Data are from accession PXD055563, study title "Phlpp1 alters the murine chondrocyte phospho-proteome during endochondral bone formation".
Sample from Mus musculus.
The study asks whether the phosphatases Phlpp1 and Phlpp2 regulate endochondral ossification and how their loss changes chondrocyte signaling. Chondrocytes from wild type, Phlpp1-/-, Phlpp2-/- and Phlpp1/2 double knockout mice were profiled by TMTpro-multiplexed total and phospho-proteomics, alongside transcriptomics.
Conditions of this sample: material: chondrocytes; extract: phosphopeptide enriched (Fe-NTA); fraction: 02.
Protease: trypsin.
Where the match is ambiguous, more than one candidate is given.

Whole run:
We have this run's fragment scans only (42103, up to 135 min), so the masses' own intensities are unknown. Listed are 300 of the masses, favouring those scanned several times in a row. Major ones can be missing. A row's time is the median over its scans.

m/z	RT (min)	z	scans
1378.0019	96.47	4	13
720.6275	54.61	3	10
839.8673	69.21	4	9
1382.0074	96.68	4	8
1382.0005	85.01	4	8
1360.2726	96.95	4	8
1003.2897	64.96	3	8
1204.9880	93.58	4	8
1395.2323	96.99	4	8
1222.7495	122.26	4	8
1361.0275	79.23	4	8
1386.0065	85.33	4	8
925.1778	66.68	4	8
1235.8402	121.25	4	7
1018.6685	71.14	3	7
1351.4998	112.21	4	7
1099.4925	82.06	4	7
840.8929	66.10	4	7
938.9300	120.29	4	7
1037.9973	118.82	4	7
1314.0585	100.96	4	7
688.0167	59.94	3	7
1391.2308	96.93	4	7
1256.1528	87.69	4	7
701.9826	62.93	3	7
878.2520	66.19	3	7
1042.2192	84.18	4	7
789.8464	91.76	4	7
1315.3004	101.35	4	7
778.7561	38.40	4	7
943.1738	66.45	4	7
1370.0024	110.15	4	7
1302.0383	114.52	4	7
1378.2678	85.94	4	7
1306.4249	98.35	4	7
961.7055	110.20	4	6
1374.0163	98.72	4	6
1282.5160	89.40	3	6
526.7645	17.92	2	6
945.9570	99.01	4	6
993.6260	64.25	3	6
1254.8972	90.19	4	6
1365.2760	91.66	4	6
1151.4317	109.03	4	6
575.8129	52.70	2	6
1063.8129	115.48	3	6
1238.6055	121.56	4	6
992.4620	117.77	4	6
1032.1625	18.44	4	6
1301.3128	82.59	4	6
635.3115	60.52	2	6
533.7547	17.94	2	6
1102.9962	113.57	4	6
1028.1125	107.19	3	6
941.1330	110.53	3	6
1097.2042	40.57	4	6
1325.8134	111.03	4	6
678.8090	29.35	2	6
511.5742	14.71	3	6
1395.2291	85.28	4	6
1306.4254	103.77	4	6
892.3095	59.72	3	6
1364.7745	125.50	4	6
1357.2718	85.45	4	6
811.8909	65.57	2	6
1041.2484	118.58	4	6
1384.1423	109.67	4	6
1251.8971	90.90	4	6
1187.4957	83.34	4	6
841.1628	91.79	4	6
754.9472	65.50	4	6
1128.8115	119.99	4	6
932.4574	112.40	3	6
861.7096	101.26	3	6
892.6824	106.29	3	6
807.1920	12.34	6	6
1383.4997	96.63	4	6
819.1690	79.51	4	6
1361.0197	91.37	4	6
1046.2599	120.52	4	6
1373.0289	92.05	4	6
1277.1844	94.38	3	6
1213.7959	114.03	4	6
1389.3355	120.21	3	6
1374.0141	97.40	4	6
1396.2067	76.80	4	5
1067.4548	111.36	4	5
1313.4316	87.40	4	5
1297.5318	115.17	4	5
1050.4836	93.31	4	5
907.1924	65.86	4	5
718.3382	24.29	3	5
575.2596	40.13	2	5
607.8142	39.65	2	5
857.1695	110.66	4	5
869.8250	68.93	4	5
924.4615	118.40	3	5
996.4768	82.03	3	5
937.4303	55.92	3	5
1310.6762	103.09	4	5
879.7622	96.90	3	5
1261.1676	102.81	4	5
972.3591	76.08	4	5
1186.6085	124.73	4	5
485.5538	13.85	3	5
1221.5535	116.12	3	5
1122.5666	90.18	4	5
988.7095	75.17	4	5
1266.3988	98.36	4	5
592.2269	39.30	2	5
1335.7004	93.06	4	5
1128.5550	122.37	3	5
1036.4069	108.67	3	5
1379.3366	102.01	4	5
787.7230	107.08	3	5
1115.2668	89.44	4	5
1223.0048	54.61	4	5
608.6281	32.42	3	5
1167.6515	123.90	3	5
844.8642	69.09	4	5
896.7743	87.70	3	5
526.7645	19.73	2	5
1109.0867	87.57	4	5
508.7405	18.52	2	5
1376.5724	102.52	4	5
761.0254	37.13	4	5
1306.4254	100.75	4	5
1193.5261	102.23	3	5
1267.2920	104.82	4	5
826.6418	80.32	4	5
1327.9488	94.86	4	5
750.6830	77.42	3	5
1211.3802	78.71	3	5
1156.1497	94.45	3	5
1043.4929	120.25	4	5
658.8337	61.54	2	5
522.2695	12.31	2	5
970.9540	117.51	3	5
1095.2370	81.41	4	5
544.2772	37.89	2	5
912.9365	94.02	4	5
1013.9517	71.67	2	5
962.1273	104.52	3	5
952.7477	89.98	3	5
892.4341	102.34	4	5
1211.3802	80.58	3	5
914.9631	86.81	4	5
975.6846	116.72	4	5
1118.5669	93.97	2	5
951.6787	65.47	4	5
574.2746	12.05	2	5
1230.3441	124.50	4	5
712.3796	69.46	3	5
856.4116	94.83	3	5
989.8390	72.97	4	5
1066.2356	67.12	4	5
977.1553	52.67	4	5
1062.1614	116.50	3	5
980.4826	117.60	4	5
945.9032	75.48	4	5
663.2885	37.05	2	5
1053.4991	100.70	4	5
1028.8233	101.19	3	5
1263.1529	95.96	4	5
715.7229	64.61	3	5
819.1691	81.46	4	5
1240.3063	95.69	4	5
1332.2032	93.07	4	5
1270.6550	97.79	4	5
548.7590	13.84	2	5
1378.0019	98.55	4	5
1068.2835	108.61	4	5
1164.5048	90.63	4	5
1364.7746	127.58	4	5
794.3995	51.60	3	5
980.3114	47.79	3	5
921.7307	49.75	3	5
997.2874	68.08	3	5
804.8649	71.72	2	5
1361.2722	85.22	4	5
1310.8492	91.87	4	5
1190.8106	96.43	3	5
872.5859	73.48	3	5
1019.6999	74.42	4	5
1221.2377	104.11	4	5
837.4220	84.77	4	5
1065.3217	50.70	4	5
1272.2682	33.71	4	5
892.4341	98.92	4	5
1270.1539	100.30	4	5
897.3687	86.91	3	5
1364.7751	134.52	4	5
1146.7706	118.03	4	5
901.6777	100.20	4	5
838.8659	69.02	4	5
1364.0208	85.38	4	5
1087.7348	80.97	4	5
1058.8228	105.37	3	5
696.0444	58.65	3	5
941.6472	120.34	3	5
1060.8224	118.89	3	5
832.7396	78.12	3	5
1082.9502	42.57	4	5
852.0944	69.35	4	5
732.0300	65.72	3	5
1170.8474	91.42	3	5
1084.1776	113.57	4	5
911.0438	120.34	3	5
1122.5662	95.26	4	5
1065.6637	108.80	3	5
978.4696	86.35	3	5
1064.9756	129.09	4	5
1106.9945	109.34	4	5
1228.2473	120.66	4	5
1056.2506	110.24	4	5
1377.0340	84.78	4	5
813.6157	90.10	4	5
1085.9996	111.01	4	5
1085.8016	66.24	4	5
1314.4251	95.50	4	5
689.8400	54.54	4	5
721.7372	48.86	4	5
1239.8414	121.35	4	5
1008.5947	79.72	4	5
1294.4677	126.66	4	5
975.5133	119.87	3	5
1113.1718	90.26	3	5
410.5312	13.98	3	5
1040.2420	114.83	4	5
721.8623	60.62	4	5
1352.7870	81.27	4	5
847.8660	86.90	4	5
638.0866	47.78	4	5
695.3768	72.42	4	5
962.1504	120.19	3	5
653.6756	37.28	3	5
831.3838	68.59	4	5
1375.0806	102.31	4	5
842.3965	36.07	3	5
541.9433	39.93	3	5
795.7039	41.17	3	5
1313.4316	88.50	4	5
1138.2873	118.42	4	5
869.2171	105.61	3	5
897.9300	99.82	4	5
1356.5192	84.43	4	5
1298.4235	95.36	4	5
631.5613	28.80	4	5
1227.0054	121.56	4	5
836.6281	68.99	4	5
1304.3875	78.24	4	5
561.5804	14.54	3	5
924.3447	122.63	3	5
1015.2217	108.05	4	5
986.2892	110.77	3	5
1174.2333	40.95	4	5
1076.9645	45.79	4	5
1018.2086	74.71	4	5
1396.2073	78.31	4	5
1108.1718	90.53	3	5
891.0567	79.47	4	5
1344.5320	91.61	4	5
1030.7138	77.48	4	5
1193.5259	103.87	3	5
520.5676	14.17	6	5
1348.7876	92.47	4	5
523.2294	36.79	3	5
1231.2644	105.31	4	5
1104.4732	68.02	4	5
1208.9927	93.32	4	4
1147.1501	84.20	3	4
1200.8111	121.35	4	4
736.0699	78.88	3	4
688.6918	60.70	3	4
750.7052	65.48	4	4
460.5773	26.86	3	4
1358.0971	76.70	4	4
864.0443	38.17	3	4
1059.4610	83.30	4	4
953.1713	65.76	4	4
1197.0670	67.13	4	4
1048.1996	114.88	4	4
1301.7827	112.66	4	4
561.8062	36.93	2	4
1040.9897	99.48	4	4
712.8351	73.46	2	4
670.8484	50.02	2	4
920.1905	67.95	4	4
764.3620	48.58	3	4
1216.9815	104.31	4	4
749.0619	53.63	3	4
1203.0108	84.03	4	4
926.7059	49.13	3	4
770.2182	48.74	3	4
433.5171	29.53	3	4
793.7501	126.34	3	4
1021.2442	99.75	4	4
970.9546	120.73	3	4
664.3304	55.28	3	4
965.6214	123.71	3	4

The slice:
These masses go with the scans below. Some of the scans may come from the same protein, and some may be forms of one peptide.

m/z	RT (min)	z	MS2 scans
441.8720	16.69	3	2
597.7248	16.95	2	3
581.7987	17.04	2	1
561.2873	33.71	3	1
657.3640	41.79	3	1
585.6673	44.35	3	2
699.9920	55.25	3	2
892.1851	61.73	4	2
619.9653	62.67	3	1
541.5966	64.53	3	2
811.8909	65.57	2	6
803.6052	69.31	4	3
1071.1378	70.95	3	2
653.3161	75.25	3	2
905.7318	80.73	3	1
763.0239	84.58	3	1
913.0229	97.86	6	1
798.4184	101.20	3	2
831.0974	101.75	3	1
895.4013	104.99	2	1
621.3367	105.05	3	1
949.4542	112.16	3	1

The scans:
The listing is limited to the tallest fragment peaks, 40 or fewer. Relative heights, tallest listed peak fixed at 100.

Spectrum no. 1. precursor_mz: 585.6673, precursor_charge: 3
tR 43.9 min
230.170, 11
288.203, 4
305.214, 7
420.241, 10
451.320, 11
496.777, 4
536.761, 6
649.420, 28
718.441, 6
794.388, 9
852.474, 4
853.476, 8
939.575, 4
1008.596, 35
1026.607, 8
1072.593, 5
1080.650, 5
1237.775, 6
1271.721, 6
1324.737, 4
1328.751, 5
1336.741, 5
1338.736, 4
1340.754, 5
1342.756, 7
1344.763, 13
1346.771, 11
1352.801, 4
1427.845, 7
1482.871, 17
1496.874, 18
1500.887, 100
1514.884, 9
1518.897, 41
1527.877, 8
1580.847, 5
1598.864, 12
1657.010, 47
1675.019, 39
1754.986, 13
Identified fragments:
- y1 +K(+304.21), 451.32
- y3 +PT, 649.42
- b1 +(+304.21)-D, 420.24
- b3 +SK(+304.21), 939.58
- y4-H3PO4, 718.44
- y6-H3PO4, 1237.78
- b4-H3PO4, 1008.60
- p, 1754.99
- cleaved tag, 305.21
Possible sequences: {"(+304.21)-DSK(+304.21)S(+79.97)PTK(+304.21)": "leaning, 80%", "(+304.21)-DSK(+304.21)SPT(+79.97)K(+304.21)": "doubtful, 10%"}

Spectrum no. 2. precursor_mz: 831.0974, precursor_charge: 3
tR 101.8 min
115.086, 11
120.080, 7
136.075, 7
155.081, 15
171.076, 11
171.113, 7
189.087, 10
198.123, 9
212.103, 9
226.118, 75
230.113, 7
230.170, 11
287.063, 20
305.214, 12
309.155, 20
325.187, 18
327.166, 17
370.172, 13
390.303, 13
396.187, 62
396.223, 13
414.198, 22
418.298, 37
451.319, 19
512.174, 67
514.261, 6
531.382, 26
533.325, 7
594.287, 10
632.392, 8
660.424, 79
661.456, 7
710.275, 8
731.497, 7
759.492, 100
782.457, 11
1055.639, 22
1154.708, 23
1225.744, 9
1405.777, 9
Identified fragments:
- y2 +T(+79.97)S, 287.06
- y5 +PGA, 512.17
- y7 +PT, 710.28
- b1 +(+304.21)-I, 418.30
- b2 +I, 531.38
- b3 +E, 660.42
- b4 +V, 759.49
- b7 +APQ, 1055.64
- b8 +V, 1154.71
- b9 +A, 1225.74
- y2-H3PO4, 189.09
- y5-H3PO4, 414.20
- a1, 390.30
- a4, 731.50
- int(PG), 155.08
- int(VA), 171.11
- int(PQ-CO), 198.12
- int(NP), 212.10
- int(PQ), 226.12
- int(TQ), 230.11
- int(PQV), 325.19
- int(TPGA), 327.17
- int(VAPQ), 396.22
- cleaved tag, 305.21
Possible sequences: {"(+304.21)-IIEVAPQVATQNVNPTPGAT(+79.97)S": "leaning, 70%", "(+304.21)-IIEVAPQVATQNVNPTPGATS(+79.97)": "doubtful, 30%"}

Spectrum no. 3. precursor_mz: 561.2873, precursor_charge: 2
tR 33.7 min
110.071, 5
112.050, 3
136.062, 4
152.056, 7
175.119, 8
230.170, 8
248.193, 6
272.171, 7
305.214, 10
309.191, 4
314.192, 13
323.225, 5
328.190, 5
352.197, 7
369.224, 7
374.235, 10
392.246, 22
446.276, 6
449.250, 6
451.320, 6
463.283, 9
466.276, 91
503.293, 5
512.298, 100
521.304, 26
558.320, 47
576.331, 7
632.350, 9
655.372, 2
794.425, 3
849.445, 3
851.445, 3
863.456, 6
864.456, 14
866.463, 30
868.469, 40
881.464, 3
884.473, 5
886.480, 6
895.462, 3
Identified fragments:
- y1 +R, 175.12
- y2 +P, 272.17
- y3 +P, 369.22
- y4 +P, 466.28
- b1 +(+304.21)-S, 392.25
- y3-NH3, 352.20
- y4-NH3, 449.25
- y6-H3PO4, 632.35
- b3-H3PO4, 558.32
- b4-H3PO4, 655.37
- p-H3PO4²⁺, 512.30
- cleaved tag, 305.21
Possible sequences: {"(+304.21)-SPS(+79.97)PPPR": "confident, 99%"}

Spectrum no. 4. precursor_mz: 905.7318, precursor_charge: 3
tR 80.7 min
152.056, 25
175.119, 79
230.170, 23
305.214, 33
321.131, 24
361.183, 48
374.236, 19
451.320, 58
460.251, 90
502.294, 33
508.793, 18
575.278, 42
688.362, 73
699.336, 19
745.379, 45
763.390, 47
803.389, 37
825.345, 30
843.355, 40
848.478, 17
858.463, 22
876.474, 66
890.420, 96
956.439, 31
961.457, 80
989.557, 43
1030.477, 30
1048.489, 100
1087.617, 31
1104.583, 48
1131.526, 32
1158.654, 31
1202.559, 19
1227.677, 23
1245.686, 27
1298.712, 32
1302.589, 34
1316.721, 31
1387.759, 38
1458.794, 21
Identified fragments:
- y1 +R, 175.12
- y3 +AD, 361.18
- y4 +V, 460.25
- y5 +D, 575.28
- y6 +L, 688.36
- y7 +D, 803.39
- y8 +S, 890.42
- y9 +A, 961.46
- y10 +S, 1048.49
- b8, 1202.56
- y10-H2O, 1030.48
- y11-CH4SO, 1131.53
- y13-CH4SO, 1302.59
- b2-H3PO4, 502.29
- b5-H3PO4, 763.39
- b5-H2O, 843.36
- b6-H3PO4, 876.47
- b6-H2O, 956.44
- b7-H3PO4, 989.56
- b8-H3PO4, 1104.58
- cleaved tag, 305.21
Possible sequences: {"(+304.21)-S(+79.97)QSSSLLDM(+15.99)GNM(+15.99)SASDLDVADR": "leaning, 80%", "(+304.21)-SQS(+79.97)SSLLDM(+15.99)GNM(+15.99)SASDLDVADR": "doubtful, 15%"}

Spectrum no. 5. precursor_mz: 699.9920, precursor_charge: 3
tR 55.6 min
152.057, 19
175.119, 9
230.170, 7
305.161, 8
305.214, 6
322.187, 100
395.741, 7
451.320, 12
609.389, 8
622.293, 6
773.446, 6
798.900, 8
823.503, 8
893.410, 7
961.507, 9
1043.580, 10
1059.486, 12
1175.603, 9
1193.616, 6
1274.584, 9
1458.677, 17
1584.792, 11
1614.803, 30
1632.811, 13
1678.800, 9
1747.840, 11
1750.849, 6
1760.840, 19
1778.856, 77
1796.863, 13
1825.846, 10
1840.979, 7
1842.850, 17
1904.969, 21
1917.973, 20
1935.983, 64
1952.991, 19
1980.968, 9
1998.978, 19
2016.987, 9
Identified fragments:
- y1 +R, 175.12
- y2 +F, 322.19
- b4²⁺, 395.74
- y2-NH3, 305.16
- y9-CH4SO, 893.41
- b4-NH3, 773.45
- b7-H3PO4, 1043.58
- b14-H3PO4, 1678.80
- b15-H3PO4, 1825.85
- cleaved tag, 305.21
Possible sequences: {"(+304.21)-SLERPSS(+79.97)SASM(+15.99)AGDFR": "doubtful, 30%", "(+304.21)-SLERPSSSAS(+79.97)M(+15.99)AGDFR": "doubtful, 25%", "(+304.21)-SLERPSSS(+79.97)ASM(+15.99)AGDFR": "doubtful, 20%", "(+304.21)-SLERPS(+79.97)SSASM(+15.99)AGDFR": "doubtful, 15%"}

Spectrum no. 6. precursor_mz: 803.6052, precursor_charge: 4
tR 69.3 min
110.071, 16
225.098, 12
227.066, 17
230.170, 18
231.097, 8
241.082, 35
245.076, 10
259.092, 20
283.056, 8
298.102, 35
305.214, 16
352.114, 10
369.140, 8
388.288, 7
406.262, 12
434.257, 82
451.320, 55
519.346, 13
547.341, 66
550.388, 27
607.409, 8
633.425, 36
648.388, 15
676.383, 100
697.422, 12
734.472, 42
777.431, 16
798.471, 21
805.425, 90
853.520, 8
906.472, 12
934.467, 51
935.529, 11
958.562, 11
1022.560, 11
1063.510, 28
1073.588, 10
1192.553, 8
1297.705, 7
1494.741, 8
Identified fragments:
- y1 +K(+304.21), 451.32
- y2 +V, 550.39
- y3 +M(+15.99), 697.42
- y4 +T, 798.47
- y5 +H, 935.53
- y6 +S, 1022.56
- y10, 1494.74
- b1 +(+304.21)-E, 434.26
- b2 +L, 547.34
- b3 +E, 676.38
- b4 +E, 805.43
- b5 +E, 934.47
- b6 +E, 1063.51
- b7 +E, 1192.55
- y3-CH4SO, 633.43
- y4-CH4SO, 734.47
- y6-CH4SO, 958.56
- y7-CH4SO, 1073.59
- a1, 406.26
- a2, 519.35
- a3, 648.39
- a4, 777.43
- a5, 906.47
- int(SH), 225.10
- int(DE-H2O), 227.07
- int(EE-CO), 231.10
- int(EE-H2O), 241.08
- int(DE), 245.08
- int(EE), 259.09
- Imm-H, 110.07
- cleaved tag, 305.21
Possible sequences: {"(+304.21)-ELEEEEENS(+79.97)DEDELDSHTM(+15.99)VK(+304.21)": "confident, 98%"}

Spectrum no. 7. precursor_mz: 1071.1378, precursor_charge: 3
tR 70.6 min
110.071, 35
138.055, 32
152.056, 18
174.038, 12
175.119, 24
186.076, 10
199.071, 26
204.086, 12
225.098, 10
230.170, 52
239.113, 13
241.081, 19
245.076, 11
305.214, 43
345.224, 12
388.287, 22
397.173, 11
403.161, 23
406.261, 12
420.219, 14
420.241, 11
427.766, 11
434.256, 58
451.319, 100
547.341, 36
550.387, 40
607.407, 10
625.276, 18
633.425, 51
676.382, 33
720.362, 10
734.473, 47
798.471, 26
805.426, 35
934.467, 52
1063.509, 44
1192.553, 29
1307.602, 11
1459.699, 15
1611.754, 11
Same neutral mass as scan 6, at another charge. A modification may sit on another residue here, which would move the fragments between the two sites. Recurring here: that scan's b3, b4, b5, b6, b7, y1, y2 and y4.
Identified fragments:
- y1 +K(+304.21), 451.32
- y2 +V, 550.39
- y4 +TM(+15.99), 798.47
- b1 +(+304.21)-E, 434.26
- b2 +L, 547.34
- b3 +E, 676.38
- b4 +E, 805.43
- b5 +E, 934.47
- b6 +E, 1063.51
- b7 +E, 1192.55
- y3-CH4SO, 633.43
- y4-CH4SO, 734.47
- a1, 406.26
- int(HT), 239.11
- int(DE), 245.08
- Imm-H, 110.07
- cleaved tag, 305.21
Possible sequences: {"(+304.21)-ELEEEEENSDEDELDS(+79.97)HTM(+15.99)VK(+304.21)": "leaning, 70%", "(+304.21)-ELEEEEENS(+79.97)DEDELDSHTM(+15.99)VK(+304.21)": "doubtful, 25%"}

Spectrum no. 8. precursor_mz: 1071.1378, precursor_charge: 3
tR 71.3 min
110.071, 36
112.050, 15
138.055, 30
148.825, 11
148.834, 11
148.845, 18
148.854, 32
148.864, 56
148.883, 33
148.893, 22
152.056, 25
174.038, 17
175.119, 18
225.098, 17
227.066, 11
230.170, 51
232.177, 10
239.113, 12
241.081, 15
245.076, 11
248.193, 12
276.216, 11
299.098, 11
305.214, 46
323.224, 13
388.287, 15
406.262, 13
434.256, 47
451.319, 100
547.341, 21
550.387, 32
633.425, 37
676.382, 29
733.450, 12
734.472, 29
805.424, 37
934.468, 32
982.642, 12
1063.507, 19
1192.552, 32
Identified fragments:
- y1 +K(+304.21), 451.32
- y2 +V, 550.39
- b1 +(+304.21)-E, 434.26
- b2 +L, 547.34
- b3 +E, 676.38
- b4 +E, 805.42
- b5 +E, 934.47
- b6 +E, 1063.51
- b7 +E, 1192.55
- y3-CH4SO, 633.43
- y4-CH4SO, 734.47
- a1, 406.26
- Imm-H, 110.07
- cleaved tag, 305.21
Possible sequences: {"(+304.21)-ELEEEEENSDEDELDS(+79.97)HTM(+15.99)VK(+304.21)": "tentative, 40%", "(+304.21)-ELEEEEENSDEDELDSHT(+79.97)M(+15.99)VK(+304.21)": "tentative, 40%", "(+304.21)-ELEEEEENS(+79.97)DEDELDSHTM(+15.99)VK(+304.21)": "doubtful, 10%"}

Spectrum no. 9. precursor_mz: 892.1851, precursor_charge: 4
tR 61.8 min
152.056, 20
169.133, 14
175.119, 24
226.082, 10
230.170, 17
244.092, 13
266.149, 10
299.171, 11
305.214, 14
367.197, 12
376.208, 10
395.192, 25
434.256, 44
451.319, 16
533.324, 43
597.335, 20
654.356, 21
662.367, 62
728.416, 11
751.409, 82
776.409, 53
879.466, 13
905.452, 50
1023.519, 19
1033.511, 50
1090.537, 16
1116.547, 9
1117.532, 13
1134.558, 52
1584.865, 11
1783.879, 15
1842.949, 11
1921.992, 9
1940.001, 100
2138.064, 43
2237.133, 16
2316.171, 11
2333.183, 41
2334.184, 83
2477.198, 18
Identified fragments:
- y1 +R, 175.12
- y5, 597.34
- y5²⁺, 299.17
- y6 +G, 654.36
- y7 +P, 751.41
- y7²⁺, 376.21
- y8 +Q, 879.47
- y10 +GS, 1023.52
- y11²⁺ +K(+304.21), 728.42
- y12 +E, 1584.87
- y14 +EE, 1842.95
- y15 +P, 1940.00
- b1 +(+304.21)-E, 434.26
- b2 +V, 533.32
- b3 +E, 662.37
- b4 +N, 776.41
- b5 +E, 905.45
- b6 +Q, 1033.51
- b7 +T, 1134.56
- y15-H2O, 1921.99
- y17-H3PO4, 2138.06
- y18-H3PO4, 2237.13
- y19-H3PO4, 2334.18
- b7-H2O, 1116.55
- b7-NH3, 1117.53
- int(EN-H2O), 226.08
- int(EN), 244.09
- cleaved tag, 305.21
Possible sequences: {"(+304.21)-EVENEQTPVS(+79.97)EPEEEK(+304.21)GSQPGPPVER": "confident, 99%"}

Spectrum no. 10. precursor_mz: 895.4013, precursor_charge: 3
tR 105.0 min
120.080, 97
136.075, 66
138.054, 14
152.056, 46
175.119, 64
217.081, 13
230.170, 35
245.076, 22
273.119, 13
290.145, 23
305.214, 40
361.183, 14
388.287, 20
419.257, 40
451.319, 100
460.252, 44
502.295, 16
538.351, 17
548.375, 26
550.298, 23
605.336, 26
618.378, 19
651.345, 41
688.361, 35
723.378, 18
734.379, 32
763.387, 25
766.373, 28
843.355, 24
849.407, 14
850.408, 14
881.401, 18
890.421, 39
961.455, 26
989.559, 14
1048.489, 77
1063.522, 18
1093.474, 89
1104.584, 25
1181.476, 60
Identified fragments:
- y1 +R, 175.12
- y2 +D, 290.15
- y3 +A, 361.18
- y4 +V, 460.25
- y6 +LD, 688.36
- y8 +SD, 890.42
- y9 +A, 961.46
- y10 +S, 1048.49
- y2-NH3, 273.12
- b2-H2O, 502.30
- b5-H3PO4, 763.39
- b5-H2O, 843.36
- b7-H3PO4, 989.56
- b8-H3PO4, 1104.58
- cleaved tag, 305.21
Possible sequences: {"(+304.21)-SQS(+79.97)SSLLDMGNMSASDLDVADR picked at isotope +1": "doubtful, 35%", "(+304.21)-S(+79.97)QSSSLLDMGNMSASDLDVADR picked at isotope +1": "doubtful, 25%", "(+304.21)-SQSSS(+79.97)LLDMGNMSASDLDVADR picked at isotope +1": "doubtful, 20%", "(+304.21)-SQSS(+79.97)SLLDMGNMSASDLDVADR picked at isotope +1": "doubtful, 15%"}

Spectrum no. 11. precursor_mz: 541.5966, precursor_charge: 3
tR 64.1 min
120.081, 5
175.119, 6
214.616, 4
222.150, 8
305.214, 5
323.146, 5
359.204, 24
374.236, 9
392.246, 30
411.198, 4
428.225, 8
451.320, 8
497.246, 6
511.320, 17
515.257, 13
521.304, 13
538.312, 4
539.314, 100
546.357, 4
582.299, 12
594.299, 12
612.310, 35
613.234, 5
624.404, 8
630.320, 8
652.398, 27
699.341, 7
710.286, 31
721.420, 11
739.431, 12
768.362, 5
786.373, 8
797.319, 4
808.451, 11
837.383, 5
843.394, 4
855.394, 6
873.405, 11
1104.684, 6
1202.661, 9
Identified fragments:
- y1 +R, 175.12
- y3 +PS, 359.20
- y5 +SS(+79.97), 613.23
- y6 +P, 710.29
- y7 +S, 797.32
- b1 +(+304.21)-S, 392.25
- b2 +F, 539.31
- b3 +I, 652.40
- b4 +S, 739.43
- y4-H3PO4, 428.23
- y4-H3PO4²⁺, 214.62
- y5-H3PO4, 515.26
- y6-H3PO4, 612.31
- y7-H3PO4, 699.34
- y8-H3PO4, 786.37
- y9-H3PO4, 873.41
- b2-H2O, 521.30
- b4-H2O, 721.42
- b5-H2O, 808.45
- a2, 511.32
- a3, 624.40
- Imm-F, 120.08
- cleaved tag, 305.21
Possible sequences: {"(+304.21)-SFISSSPSS(+79.97)PSR": "confident, 98%"}

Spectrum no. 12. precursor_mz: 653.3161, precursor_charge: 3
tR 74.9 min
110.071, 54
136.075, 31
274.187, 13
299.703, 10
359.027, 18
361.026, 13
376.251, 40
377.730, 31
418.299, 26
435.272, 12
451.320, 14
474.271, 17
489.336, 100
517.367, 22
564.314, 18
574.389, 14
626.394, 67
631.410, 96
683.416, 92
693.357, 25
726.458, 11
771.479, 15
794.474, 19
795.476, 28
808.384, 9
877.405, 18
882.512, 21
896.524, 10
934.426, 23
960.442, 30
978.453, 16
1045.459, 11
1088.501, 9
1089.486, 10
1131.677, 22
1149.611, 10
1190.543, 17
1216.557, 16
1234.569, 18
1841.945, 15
Identified fragments:
- y3 +RFL, 435.27
- y4 +E, 564.31
- y5 +E, 693.36
- y6 +D, 808.38
- b1 +(+304.21)-A, 376.25
- b2 +L, 489.34
- b3 +H, 626.39
- b4 +G, 683.42
- b5²⁺ +A, 377.73
- b6 +Q, 882.51
- y7-H3PO4, 877.41
- y8-H3PO4, 978.45
- y11-H3PO4, 1234.57
- Imm-H, 110.07
Possible sequences: {"(+304.21)-ALHGAQTS(+79.97)DEERFL": "fairly confident, 95%"}

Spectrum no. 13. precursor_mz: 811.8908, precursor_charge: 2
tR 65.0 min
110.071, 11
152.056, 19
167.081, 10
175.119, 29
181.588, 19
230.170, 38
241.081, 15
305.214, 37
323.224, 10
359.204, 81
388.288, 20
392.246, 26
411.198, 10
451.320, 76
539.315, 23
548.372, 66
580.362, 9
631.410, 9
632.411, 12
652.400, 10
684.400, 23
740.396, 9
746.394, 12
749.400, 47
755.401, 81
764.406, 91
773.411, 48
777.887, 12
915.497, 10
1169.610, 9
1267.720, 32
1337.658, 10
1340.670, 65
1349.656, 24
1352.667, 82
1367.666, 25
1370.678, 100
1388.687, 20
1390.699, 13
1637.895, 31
Identified fragments:
- y1 +R, 175.12
- y3 +PS, 359.20
- b1 +(+304.21)-S, 392.25
- b2 +F, 539.32
- b3 +I, 652.40
- cleaved tag, 305.21
Possible sequences: {"(+304.21)-SFIS(+79.97)SSPSSPSR": "doubtful, 30%", "(+304.21)-SFISSSPSS(+79.97)PSR": "doubtful, 20%", "(+304.21)-SFISS(+79.97)SPSSPSR": "doubtful, 15%", "(+304.21)-SFISSS(+79.97)PSSPSR": "doubtful, 15%"}

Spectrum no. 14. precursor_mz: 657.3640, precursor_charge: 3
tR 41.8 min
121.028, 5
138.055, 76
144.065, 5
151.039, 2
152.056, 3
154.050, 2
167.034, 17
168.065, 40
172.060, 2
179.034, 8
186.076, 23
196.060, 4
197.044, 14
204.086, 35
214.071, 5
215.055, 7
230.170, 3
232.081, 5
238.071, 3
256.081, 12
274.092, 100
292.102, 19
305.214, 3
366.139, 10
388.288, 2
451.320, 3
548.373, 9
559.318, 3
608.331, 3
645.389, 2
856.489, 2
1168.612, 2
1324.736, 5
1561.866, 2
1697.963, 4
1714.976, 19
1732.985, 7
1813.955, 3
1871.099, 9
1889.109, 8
Identified fragments:
- y1 +K(+304.21), 451.32
- y2 +P, 548.37
- b8-H3PO4, 1324.74
- cleaved tag, 305.21
Possible sequences: {"(+304.21)-SSSAGK(+304.21)ES(+79.97)PK(+304.21)": "doubtful, 35%", "(+304.21)-S(+79.97)SSAGK(+304.21)ESPK(+304.21)": "doubtful, 10%", "(+304.21)-SS(+79.97)SAGK(+304.21)ESPK(+304.21)": "doubtful, 10%", "(+304.21)-SSS(+79.97)AGK(+304.21)ESPK(+304.21)": "doubtful, 5%"}

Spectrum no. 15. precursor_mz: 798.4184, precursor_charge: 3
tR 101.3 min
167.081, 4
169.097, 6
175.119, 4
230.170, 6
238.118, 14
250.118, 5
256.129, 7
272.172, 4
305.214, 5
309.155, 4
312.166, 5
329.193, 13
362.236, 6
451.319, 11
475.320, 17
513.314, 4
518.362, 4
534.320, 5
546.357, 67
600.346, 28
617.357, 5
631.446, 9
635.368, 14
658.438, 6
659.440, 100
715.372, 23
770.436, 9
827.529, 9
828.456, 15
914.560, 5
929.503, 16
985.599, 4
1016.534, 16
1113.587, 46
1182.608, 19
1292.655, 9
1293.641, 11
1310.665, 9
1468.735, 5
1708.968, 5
Identified fragments:
- y1 +R, 175.12
- y2 +P, 272.17
- y3 +G, 329.19
- y5 +AL, 513.31
- y6 +S, 600.35
- y7 +D, 715.37
- y8 +L, 828.46
- y9 +T, 929.50
- y10 +S, 1016.53
- y11 +P, 1113.59
- b1 +(+304.21)-G, 362.24
- b2 +L, 475.32
- b3 +A, 546.36
- b4 +L, 659.44
- b6 +PA, 827.53
- b7 +S, 914.56
- b8 +A, 985.60
- y3-NH3, 312.17
- y12-H3PO4, 1182.61
- y13-H3PO4, 1310.67
- y15-H3PO4, 1468.74
- a3, 518.36
- a4, 631.45
- int(PA), 169.10
- int(PAS-H2O), 238.12
- int(PAS), 256.13
- cleaved tag, 305.21
Possible sequences: {"(+304.21)-GLALPASAQS(+79.97)PSTLDSALGPR": "confident, 99%"}

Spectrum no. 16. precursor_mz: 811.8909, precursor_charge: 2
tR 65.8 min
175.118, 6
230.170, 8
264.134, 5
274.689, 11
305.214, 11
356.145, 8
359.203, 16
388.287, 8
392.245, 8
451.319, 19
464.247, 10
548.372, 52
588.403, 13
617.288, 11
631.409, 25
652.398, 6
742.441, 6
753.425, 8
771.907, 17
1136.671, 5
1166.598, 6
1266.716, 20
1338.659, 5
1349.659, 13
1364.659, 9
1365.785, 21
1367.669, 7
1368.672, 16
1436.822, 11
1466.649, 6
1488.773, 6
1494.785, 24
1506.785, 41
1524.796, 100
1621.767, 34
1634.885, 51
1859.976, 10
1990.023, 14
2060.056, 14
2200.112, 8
Identified fragments:
- y1 +R, 175.12
- y3 +PS, 359.20
- b1 +(+304.21)-S, 392.25
- b3 +FI, 652.40
- b9-H3PO4, 1166.60
- cleaved tag, 305.21
Possible sequences: {"(+304.21)-SFISSSPSS(+79.97)PSR": "doubtful, 25%", "(+304.21)-SFIS(+79.97)SSPSSPSR": "doubtful, 20%", "(+304.21)-SFISSS(+79.97)PSSPSR": "doubtful, 20%", "(+304.21)-SFISS(+79.97)SPSSPSR": "doubtful, 15%"}

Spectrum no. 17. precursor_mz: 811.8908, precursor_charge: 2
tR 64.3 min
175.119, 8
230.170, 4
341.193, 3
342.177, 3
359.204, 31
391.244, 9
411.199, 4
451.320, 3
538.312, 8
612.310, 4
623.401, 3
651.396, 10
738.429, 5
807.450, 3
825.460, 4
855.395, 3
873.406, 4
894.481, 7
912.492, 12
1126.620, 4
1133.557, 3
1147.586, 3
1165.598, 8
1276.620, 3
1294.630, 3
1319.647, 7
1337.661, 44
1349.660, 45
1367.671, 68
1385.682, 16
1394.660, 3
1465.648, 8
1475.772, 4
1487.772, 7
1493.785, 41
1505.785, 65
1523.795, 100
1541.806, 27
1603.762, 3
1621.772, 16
Identified fragments:
- y1 +R, 175.12
- y3 +PS, 359.20
- y3-H2O, 341.19
- y3-NH3, 342.18
- y6-H3PO4, 612.31
- y9-H3PO4, 873.41
- y11-H3PO4, 1133.56
Possible sequences: {"(+304.21)-SFISSSPSS(+79.97)PSR": "tentative, 55%", "(+304.21)-SFISSS(+79.97)PSSPSR": "doubtful, 15%", "(+304.21)-SFIS(+79.97)SSPSSPSR": "doubtful, 10%", "(+304.21)-SFISS(+79.97)SPSSPSR": "doubtful, 5%"}

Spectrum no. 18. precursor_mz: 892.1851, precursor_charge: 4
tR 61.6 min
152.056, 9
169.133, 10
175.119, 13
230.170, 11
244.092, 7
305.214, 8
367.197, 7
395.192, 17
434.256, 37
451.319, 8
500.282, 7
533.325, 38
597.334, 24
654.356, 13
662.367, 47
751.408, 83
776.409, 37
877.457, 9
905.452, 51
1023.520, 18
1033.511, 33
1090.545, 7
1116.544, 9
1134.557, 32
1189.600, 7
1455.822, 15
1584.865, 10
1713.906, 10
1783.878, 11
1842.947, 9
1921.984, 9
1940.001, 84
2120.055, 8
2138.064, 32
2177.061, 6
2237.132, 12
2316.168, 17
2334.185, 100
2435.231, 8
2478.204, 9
The same precursor as scan 9 and at about the same time. Recurring here: that scan's y1, y5, y6, y7, y10, y12, y14 and y15.
Identified fragments:
- y1 +R, 175.12
- y4 +PVE, 500.28
- y5 +P, 597.33
- y6 +G, 654.36
- y7 +P, 751.41
- y10 +GSQ, 1023.52
- y11 +K(+304.21), 1455.82
- y12 +E, 1584.87
- y13 +E, 1713.91
- y14 +E, 1842.95
- y15 +P, 1940.00
- b1 +(+304.21)-E, 434.26
- b2 +V, 533.33
- b3 +E, 662.37
- b4 +N, 776.41
- b5 +E, 905.45
- b6 +Q, 1033.51
- b7 +T, 1134.56
- y15-H2O, 1921.98
- y17-H3PO4, 2138.06
- y18-H3PO4, 2237.13
- y19-H3PO4, 2334.19
- y20-H3PO4, 2435.23
- b7-H2O, 1116.54
- a5, 877.46
- int(EN), 244.09
- cleaved tag, 305.21
Possible sequences: {"(+304.21)-EVENEQTPVS(+79.97)EPEEEK(+304.21)GSQPGPPVER": "confident, 99%"}

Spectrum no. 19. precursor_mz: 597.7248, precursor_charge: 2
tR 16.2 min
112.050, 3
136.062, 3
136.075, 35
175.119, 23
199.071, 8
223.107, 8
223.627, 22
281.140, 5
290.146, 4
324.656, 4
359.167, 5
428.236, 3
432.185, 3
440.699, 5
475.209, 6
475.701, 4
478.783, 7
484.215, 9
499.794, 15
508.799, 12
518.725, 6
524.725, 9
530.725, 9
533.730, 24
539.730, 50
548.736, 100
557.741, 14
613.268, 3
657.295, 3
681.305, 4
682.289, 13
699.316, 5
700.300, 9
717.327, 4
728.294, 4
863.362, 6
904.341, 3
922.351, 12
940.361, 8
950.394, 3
Identified fragments:
- y1 +R, 175.12
- y2 +D, 290.15
- y4²⁺ +DR, 281.14
- y5²⁺ +S, 324.66
- y3-H2O, 428.24
- y6-H3PO4, 717.33
- y6-H3PO4²⁺, 359.17
- y7-H3PO4²⁺, 440.70
- y8-H3PO4²⁺, 484.22
- b2-H2O, 199.07
- b8-H3PO4, 922.35
- p-H3PO4²⁺, 548.74
- Imm-Y, 136.08
Possible sequences: {"(+42.01)-SSYS(+79.97)SDRDR": "leaning, 75%", "(+42.01)-SSYSS(+79.97)DRDR": "doubtful, 25%"}

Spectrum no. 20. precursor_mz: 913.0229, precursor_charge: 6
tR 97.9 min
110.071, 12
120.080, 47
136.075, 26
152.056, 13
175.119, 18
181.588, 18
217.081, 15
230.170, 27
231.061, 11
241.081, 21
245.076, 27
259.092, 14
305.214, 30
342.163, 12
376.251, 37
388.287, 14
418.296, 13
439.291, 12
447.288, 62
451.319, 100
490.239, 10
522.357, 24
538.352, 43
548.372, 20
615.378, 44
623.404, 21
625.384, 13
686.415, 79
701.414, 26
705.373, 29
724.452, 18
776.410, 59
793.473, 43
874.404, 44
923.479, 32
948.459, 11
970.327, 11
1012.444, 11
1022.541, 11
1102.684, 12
Identified fragments: none
Possible sequences: unassigned

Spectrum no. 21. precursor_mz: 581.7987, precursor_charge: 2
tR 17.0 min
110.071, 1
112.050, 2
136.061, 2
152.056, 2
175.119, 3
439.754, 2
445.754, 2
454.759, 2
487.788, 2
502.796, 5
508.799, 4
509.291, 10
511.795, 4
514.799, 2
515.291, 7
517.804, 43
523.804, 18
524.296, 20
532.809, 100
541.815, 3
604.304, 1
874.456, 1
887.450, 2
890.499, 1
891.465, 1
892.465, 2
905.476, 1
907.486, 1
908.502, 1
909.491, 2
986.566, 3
Identified fragments:
- y1 +R, 175.12
- y6-H3PO4, 604.30
- b6-H3PO4, 890.50
- b6-H3PO4²⁺, 445.75
- p-H3PO4²⁺, 532.81
Possible sequences: {"(+304.21)-RSSVSS(+79.97)R": "doubtful, 35%", "(+304.21)-RS(+79.97)SVSSR": "doubtful, 20%", "(+304.21)-RSSVS(+79.97)SR": "doubtful, 20%", "(+304.21)-RSS(+79.97)VSSR": "doubtful, 15%"}

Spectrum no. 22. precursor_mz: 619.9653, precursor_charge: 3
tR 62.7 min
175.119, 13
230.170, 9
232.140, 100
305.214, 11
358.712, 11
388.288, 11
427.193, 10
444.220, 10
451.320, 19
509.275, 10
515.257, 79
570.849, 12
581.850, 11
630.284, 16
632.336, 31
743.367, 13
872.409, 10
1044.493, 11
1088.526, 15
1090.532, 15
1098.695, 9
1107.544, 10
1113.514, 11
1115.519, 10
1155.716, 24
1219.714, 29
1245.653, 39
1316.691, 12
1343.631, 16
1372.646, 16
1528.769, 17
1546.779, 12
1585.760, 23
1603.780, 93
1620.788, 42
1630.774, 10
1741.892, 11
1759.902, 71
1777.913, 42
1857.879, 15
Identified fragments:
- y1 +R, 175.12
- y2 +G, 232.14
- y4 +PD, 444.22
- y5 +A, 515.26
- y6 +D, 630.28
- y7 +I, 743.37
- y8 +E, 872.41
- y10 +TA, 1044.49
- b6, 1115.52
- b8 +ID, 1343.63
- y4-NH3, 427.19
- y11-H3PO4, 1113.51
- b3-H3PO4²⁺, 358.71
- b6-H3PO4²⁺, 509.28
- b8-H3PO4, 1245.65
- b9-H3PO4, 1316.69
- b11-H3PO4, 1528.77
- p, 1857.88
- cleaved tag, 305.21
Possible sequences: {"(+304.21)-WRS(+79.97)TAEIDAPDGR": "confident, 99%"}

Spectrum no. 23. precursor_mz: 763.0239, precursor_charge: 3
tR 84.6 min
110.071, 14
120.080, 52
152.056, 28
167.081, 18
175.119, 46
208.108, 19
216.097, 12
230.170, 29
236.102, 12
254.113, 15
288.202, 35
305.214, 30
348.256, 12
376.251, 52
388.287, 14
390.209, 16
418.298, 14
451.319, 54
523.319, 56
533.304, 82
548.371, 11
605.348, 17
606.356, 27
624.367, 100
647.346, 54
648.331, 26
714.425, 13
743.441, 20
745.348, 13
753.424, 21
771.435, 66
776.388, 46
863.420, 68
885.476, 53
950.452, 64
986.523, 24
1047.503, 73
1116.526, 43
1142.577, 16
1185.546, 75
Identified fragments:
- y1 +R, 175.12
- y3 +SQ, 390.21
- y6 +GSL, 647.35
- y7 +E, 776.39
- y8 +S, 863.42
- y9 +S, 950.45
- y10 +P, 1047.50
- b1 +(+304.21)-A, 376.25
- b2 +F, 523.32
- b3 +T, 624.37
- b4 +F, 771.44
- b5 +N, 885.48
- b6 +T, 986.52
- y11-H3PO4, 1116.53
- b3-H2O, 606.36
- b4-H2O, 753.42
- b8-H3PO4, 1142.58
- a1, 348.26
- a4, 743.44
- int(NT), 216.10
- Imm-F, 120.08
- cleaved tag, 305.21
Possible sequences: {"(+304.21)-AFTFNTSS(+79.97)PSSEGSLSQR": "leaning, 80%", "(+304.21)-AFTFNTS(+79.97)SPSSEGSLSQR": "doubtful, 20%"}

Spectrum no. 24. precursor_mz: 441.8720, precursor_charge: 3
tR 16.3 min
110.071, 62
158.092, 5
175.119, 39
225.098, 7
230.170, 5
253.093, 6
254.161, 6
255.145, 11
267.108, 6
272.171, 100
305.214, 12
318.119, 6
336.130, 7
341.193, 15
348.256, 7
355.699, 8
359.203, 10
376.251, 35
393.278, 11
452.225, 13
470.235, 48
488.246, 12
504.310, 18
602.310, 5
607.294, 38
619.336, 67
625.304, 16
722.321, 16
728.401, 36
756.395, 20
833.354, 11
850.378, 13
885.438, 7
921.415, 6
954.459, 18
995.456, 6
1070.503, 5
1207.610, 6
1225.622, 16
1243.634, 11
Identified fragments:
- y1 +R, 175.12
- y2 +P, 272.17
- b1 +(+304.21)-A, 376.25
- b2 +Q, 504.31
- b3 +D, 619.34
- b4 +H, 756.40
- b5 +E, 885.44
- y1-NH3, 158.09
- y2-H2O, 254.16
- y2-NH3, 255.15
- y3-H3PO4, 341.19
- y4-H3PO4, 470.24
- y5-H3PO4, 607.29
- y6-H3PO4, 722.32
- y7-H3PO4, 850.38
- b3-NH3, 602.31
- b6-H3PO4, 954.46
- a1, 348.26
- a4, 728.40
- int(DH-CO), 225.10
- int(DH), 253.09
- int(HE), 267.11
- Imm-H, 110.07
- cleaved tag, 305.21
Possible sequences: {"(+304.21)-AQDHES(+79.97)PR": "confident, 99%"}

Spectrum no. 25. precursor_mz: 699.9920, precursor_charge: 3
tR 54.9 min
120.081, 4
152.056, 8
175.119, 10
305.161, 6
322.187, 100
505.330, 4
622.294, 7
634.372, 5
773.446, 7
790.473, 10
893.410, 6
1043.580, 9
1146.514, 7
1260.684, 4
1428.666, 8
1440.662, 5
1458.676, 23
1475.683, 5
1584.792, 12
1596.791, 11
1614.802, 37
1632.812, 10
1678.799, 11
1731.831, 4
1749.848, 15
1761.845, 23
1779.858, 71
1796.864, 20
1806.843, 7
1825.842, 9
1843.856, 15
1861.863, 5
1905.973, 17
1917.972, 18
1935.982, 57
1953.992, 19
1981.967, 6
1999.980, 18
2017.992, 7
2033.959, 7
Identified fragments:
- y1 +R, 175.12
- y2 +F, 322.19
- b2 +(+304.21)-SL, 505.33
- b3 +E, 634.37
- b4 +R, 790.47
- y2-NH3, 305.16
- y9-CH4SO, 893.41
- b4-NH3, 773.45
- b7-H3PO4, 1043.58
- b14-H3PO4, 1678.80
- Imm-F, 120.08
Possible sequences: {"(+304.21)-SLERPSS(+79.97)SASM(+15.99)AGDFR": "doubtful, 30%", "(+304.21)-SLERPSSSAS(+79.97)M(+15.99)AGDFR": "doubtful, 25%", "(+304.21)-SLERPSSS(+79.97)ASM(+15.99)AGDFR": "doubtful, 20%", "(+304.21)-SLERPS(+79.97)SSASM(+15.99)AGDFR": "doubtful, 15%"}

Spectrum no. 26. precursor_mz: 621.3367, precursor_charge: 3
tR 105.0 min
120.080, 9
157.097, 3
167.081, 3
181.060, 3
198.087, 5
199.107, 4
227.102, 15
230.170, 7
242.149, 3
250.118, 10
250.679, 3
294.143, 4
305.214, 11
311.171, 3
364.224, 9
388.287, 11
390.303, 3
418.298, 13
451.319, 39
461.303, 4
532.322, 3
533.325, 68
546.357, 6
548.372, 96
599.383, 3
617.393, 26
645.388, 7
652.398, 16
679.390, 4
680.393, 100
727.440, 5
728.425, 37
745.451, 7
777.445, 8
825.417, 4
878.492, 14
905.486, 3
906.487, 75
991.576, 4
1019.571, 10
Identified fragments:
- y1 +K(+304.21), 451.32
- y2 +P, 548.37
- b1 +(+304.21)-L, 418.30
- b2 +D, 533.33
- b3 +F, 680.39
- b4 +P, 777.45
- b5 +E, 906.49
- b6 +L, 1019.57
- y3-H3PO4, 617.39
- y4-H3PO4, 745.45
- y4-H2O, 825.42
- a1, 390.30
- a3, 652.40
- a5, 878.49
- a6, 991.58
- int(PE-CO), 199.11
- int(PE), 227.10
- int(LQ), 242.15
- Imm-F, 120.08
- cleaved tag, 305.21
Possible sequences: {"(+304.21)-LDFPELQS(+79.97)PK(+304.21)": "confident, 99%"}

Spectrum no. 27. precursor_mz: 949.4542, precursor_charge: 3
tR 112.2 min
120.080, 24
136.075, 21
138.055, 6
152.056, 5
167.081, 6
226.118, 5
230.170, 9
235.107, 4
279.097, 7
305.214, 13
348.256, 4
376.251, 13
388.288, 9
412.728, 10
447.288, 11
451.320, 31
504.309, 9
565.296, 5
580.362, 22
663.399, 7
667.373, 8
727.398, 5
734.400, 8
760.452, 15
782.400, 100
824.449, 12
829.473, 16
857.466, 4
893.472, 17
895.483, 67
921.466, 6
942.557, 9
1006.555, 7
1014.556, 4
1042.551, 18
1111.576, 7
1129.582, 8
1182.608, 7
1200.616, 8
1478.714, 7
Identified fragments:
- y1 +K(+304.21), 451.32
- y2 +E, 580.36
- y3 +M(+15.99), 727.40
- y4 +P, 824.45
- y4²⁺, 412.73
- b1 +(+304.21)-A, 376.25
- b2 +A, 447.29
- b3 +G, 504.31
- b4 +Y, 667.37
- b5 +D, 782.40
- b6 +L, 895.48
- b7 +F, 1042.55
- b8 +S, 1129.58
- b9 +A, 1200.62
- b11 +YD, 1478.71
- y3-CH4SO, 663.40
- y4-CH4SO, 760.45
- y5-H3PO4, 893.47
- y6-H3PO4, 1006.56
- b8-H2O, 1111.58
- b9-H2O, 1182.61
- a1, 348.26
- a7, 1014.56
- int(FS), 235.11
- int(YD), 279.10
- Imm-F, 120.08
- Imm-Y, 136.08
- cleaved tag, 305.21
Possible sequences: {"(+304.21)-AAGYDLFSAYDYTIS(+79.97)PM(+15.99)EK(+304.21)": "confident, 99%"}

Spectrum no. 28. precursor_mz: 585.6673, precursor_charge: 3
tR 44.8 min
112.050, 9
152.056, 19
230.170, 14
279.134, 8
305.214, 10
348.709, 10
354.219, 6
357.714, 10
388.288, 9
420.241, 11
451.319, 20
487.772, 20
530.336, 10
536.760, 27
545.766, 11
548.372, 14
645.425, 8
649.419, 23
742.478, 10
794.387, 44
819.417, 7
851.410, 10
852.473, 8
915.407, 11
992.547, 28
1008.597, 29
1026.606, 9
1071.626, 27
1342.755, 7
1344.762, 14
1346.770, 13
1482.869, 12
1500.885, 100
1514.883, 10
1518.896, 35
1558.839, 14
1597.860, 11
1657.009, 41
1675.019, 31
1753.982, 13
Identified fragments:
- y1 +K(+304.21), 451.32
- y3 +PT, 649.42
- b1 +(+304.21)-D, 420.24
- b4-H3PO4, 1008.60
- cleaved tag, 305.21
Possible sequences: {"(+304.21)-DSK(+304.21)S(+79.97)PTK(+304.21)": "leaning, 70%", "(+304.21)-DS(+79.97)K(+304.21)SPTK(+304.21)": "doubtful, 15%"}

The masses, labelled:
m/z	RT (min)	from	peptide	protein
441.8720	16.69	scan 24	(+304.21)-AQDHES(+79.97)PR	Sorbs2 (or a close relative)
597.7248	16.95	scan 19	(+42.01)-SSYS(+79.97)SDRDR (site uncertain)	Ddx5
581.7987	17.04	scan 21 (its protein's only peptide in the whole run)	(+304.21)-RSSVSS(+79.97)R (site uncertain)	Nup133 (rests on one peptide)
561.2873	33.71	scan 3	(+304.21)-SPS(+79.97)PPPR	Sorbs2 (or a close relative)
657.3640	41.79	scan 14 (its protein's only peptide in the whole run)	(+304.21)-SSSAGK(+304.21)ES(+79.97)PK(+304.21) (only a guess)	Cdk14, if the peptide is right (rests on one peptide)
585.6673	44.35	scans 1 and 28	(+304.21)-DSK(+304.21)S(+79.97)PTK(+304.21) (site uncertain)	Epb41l2
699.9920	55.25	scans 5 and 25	(+304.21)-SLERPSS(+79.97)SASM(+15.99)AGDFR (site uncertain)	Sorbs2 (or a close relative)
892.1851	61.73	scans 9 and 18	(+304.21)-EVENEQTPVS(+79.97)EPEEEK(+304.21)GSQPGPPVER	Epb41l2
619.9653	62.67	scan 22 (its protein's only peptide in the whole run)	(+304.21)-WRS(+79.97)TAEIDAPDGR	Dact3 (rests on one peptide)
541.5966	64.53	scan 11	(+304.21)-SFISSSPSS(+79.97)PSR	Sorbs2 (or a close relative)
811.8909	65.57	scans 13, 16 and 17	(+304.21)-SFISSSPSS(+79.97)PSR (site uncertain)	Sorbs2 (or a close relative)
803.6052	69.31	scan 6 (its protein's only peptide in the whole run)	(+304.21)-ELEEEEENS(+79.97)DEDELDSHTM(+15.99)VK(+304.21)	Stk3 (rests on one peptide)
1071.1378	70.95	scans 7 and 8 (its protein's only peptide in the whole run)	(+304.21)-ELEEEEENSDEDELDS(+79.97)HTM(+15.99)VK(+304.21) (site uncertain)	Stk3 (rests on one peptide)
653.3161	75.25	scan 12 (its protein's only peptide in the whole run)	(+304.21)-ALHGAQTS(+79.97)DEERFL	Slirp (rests on one peptide)
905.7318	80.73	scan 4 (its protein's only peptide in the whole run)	(+304.21)-S(+79.97)QSSSLLDM(+15.99)GNM(+15.99)SASDLDVADR (site uncertain)	Exoc1 (rests on one peptide)
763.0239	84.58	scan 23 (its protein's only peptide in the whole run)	(+304.21)-AFTFNTSS(+79.97)PSSEGSLSQR (site uncertain)	Raf1 (rests on one peptide)
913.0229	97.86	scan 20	unknown	-
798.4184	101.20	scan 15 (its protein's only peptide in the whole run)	(+304.21)-GLALPASAQS(+79.97)PSTLDSALGPR	Cep131 (rests on one peptide)
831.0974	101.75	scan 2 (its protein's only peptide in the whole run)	(+304.21)-IIEVAPQVATQNVNPTPGAT(+79.97)S (site uncertain)	Sephs1 (rests on one peptide)
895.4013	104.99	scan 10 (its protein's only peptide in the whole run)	(+304.21)-SQS(+79.97)SSLLDMGNMSASDLDVADR picked at isotope +1 (site uncertain)	Exoc1 (rests on one peptide)
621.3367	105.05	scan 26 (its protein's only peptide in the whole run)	(+304.21)-LDFPELQS(+79.97)PK(+304.21)	Secisbp2 (rests on one peptide)
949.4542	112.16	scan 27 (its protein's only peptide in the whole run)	(+304.21)-AAGYDLFSAYDYTIS(+79.97)PM(+15.99)EK(+304.21)	Dut (rests on one peptide)

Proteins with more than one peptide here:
- Scans 1, 9, 18 and 28: 2 peptides of Band 4.1-like protein 2 (Epb41l2, O70318). These scans cover residues 29-54 and 579-585 of its 988 residues.
- Scans 3, 5, 11, 13, 16, 17, 24 and 25: 4 peptides of Isoform 5 of Sorbin and SH3 domain-containing protein 2 (Sorbs2, Q3UTJ2-5). These scans cover residues 330-336, 383-398 and 438-457 of its 707 residues. Each could also come from a close relative.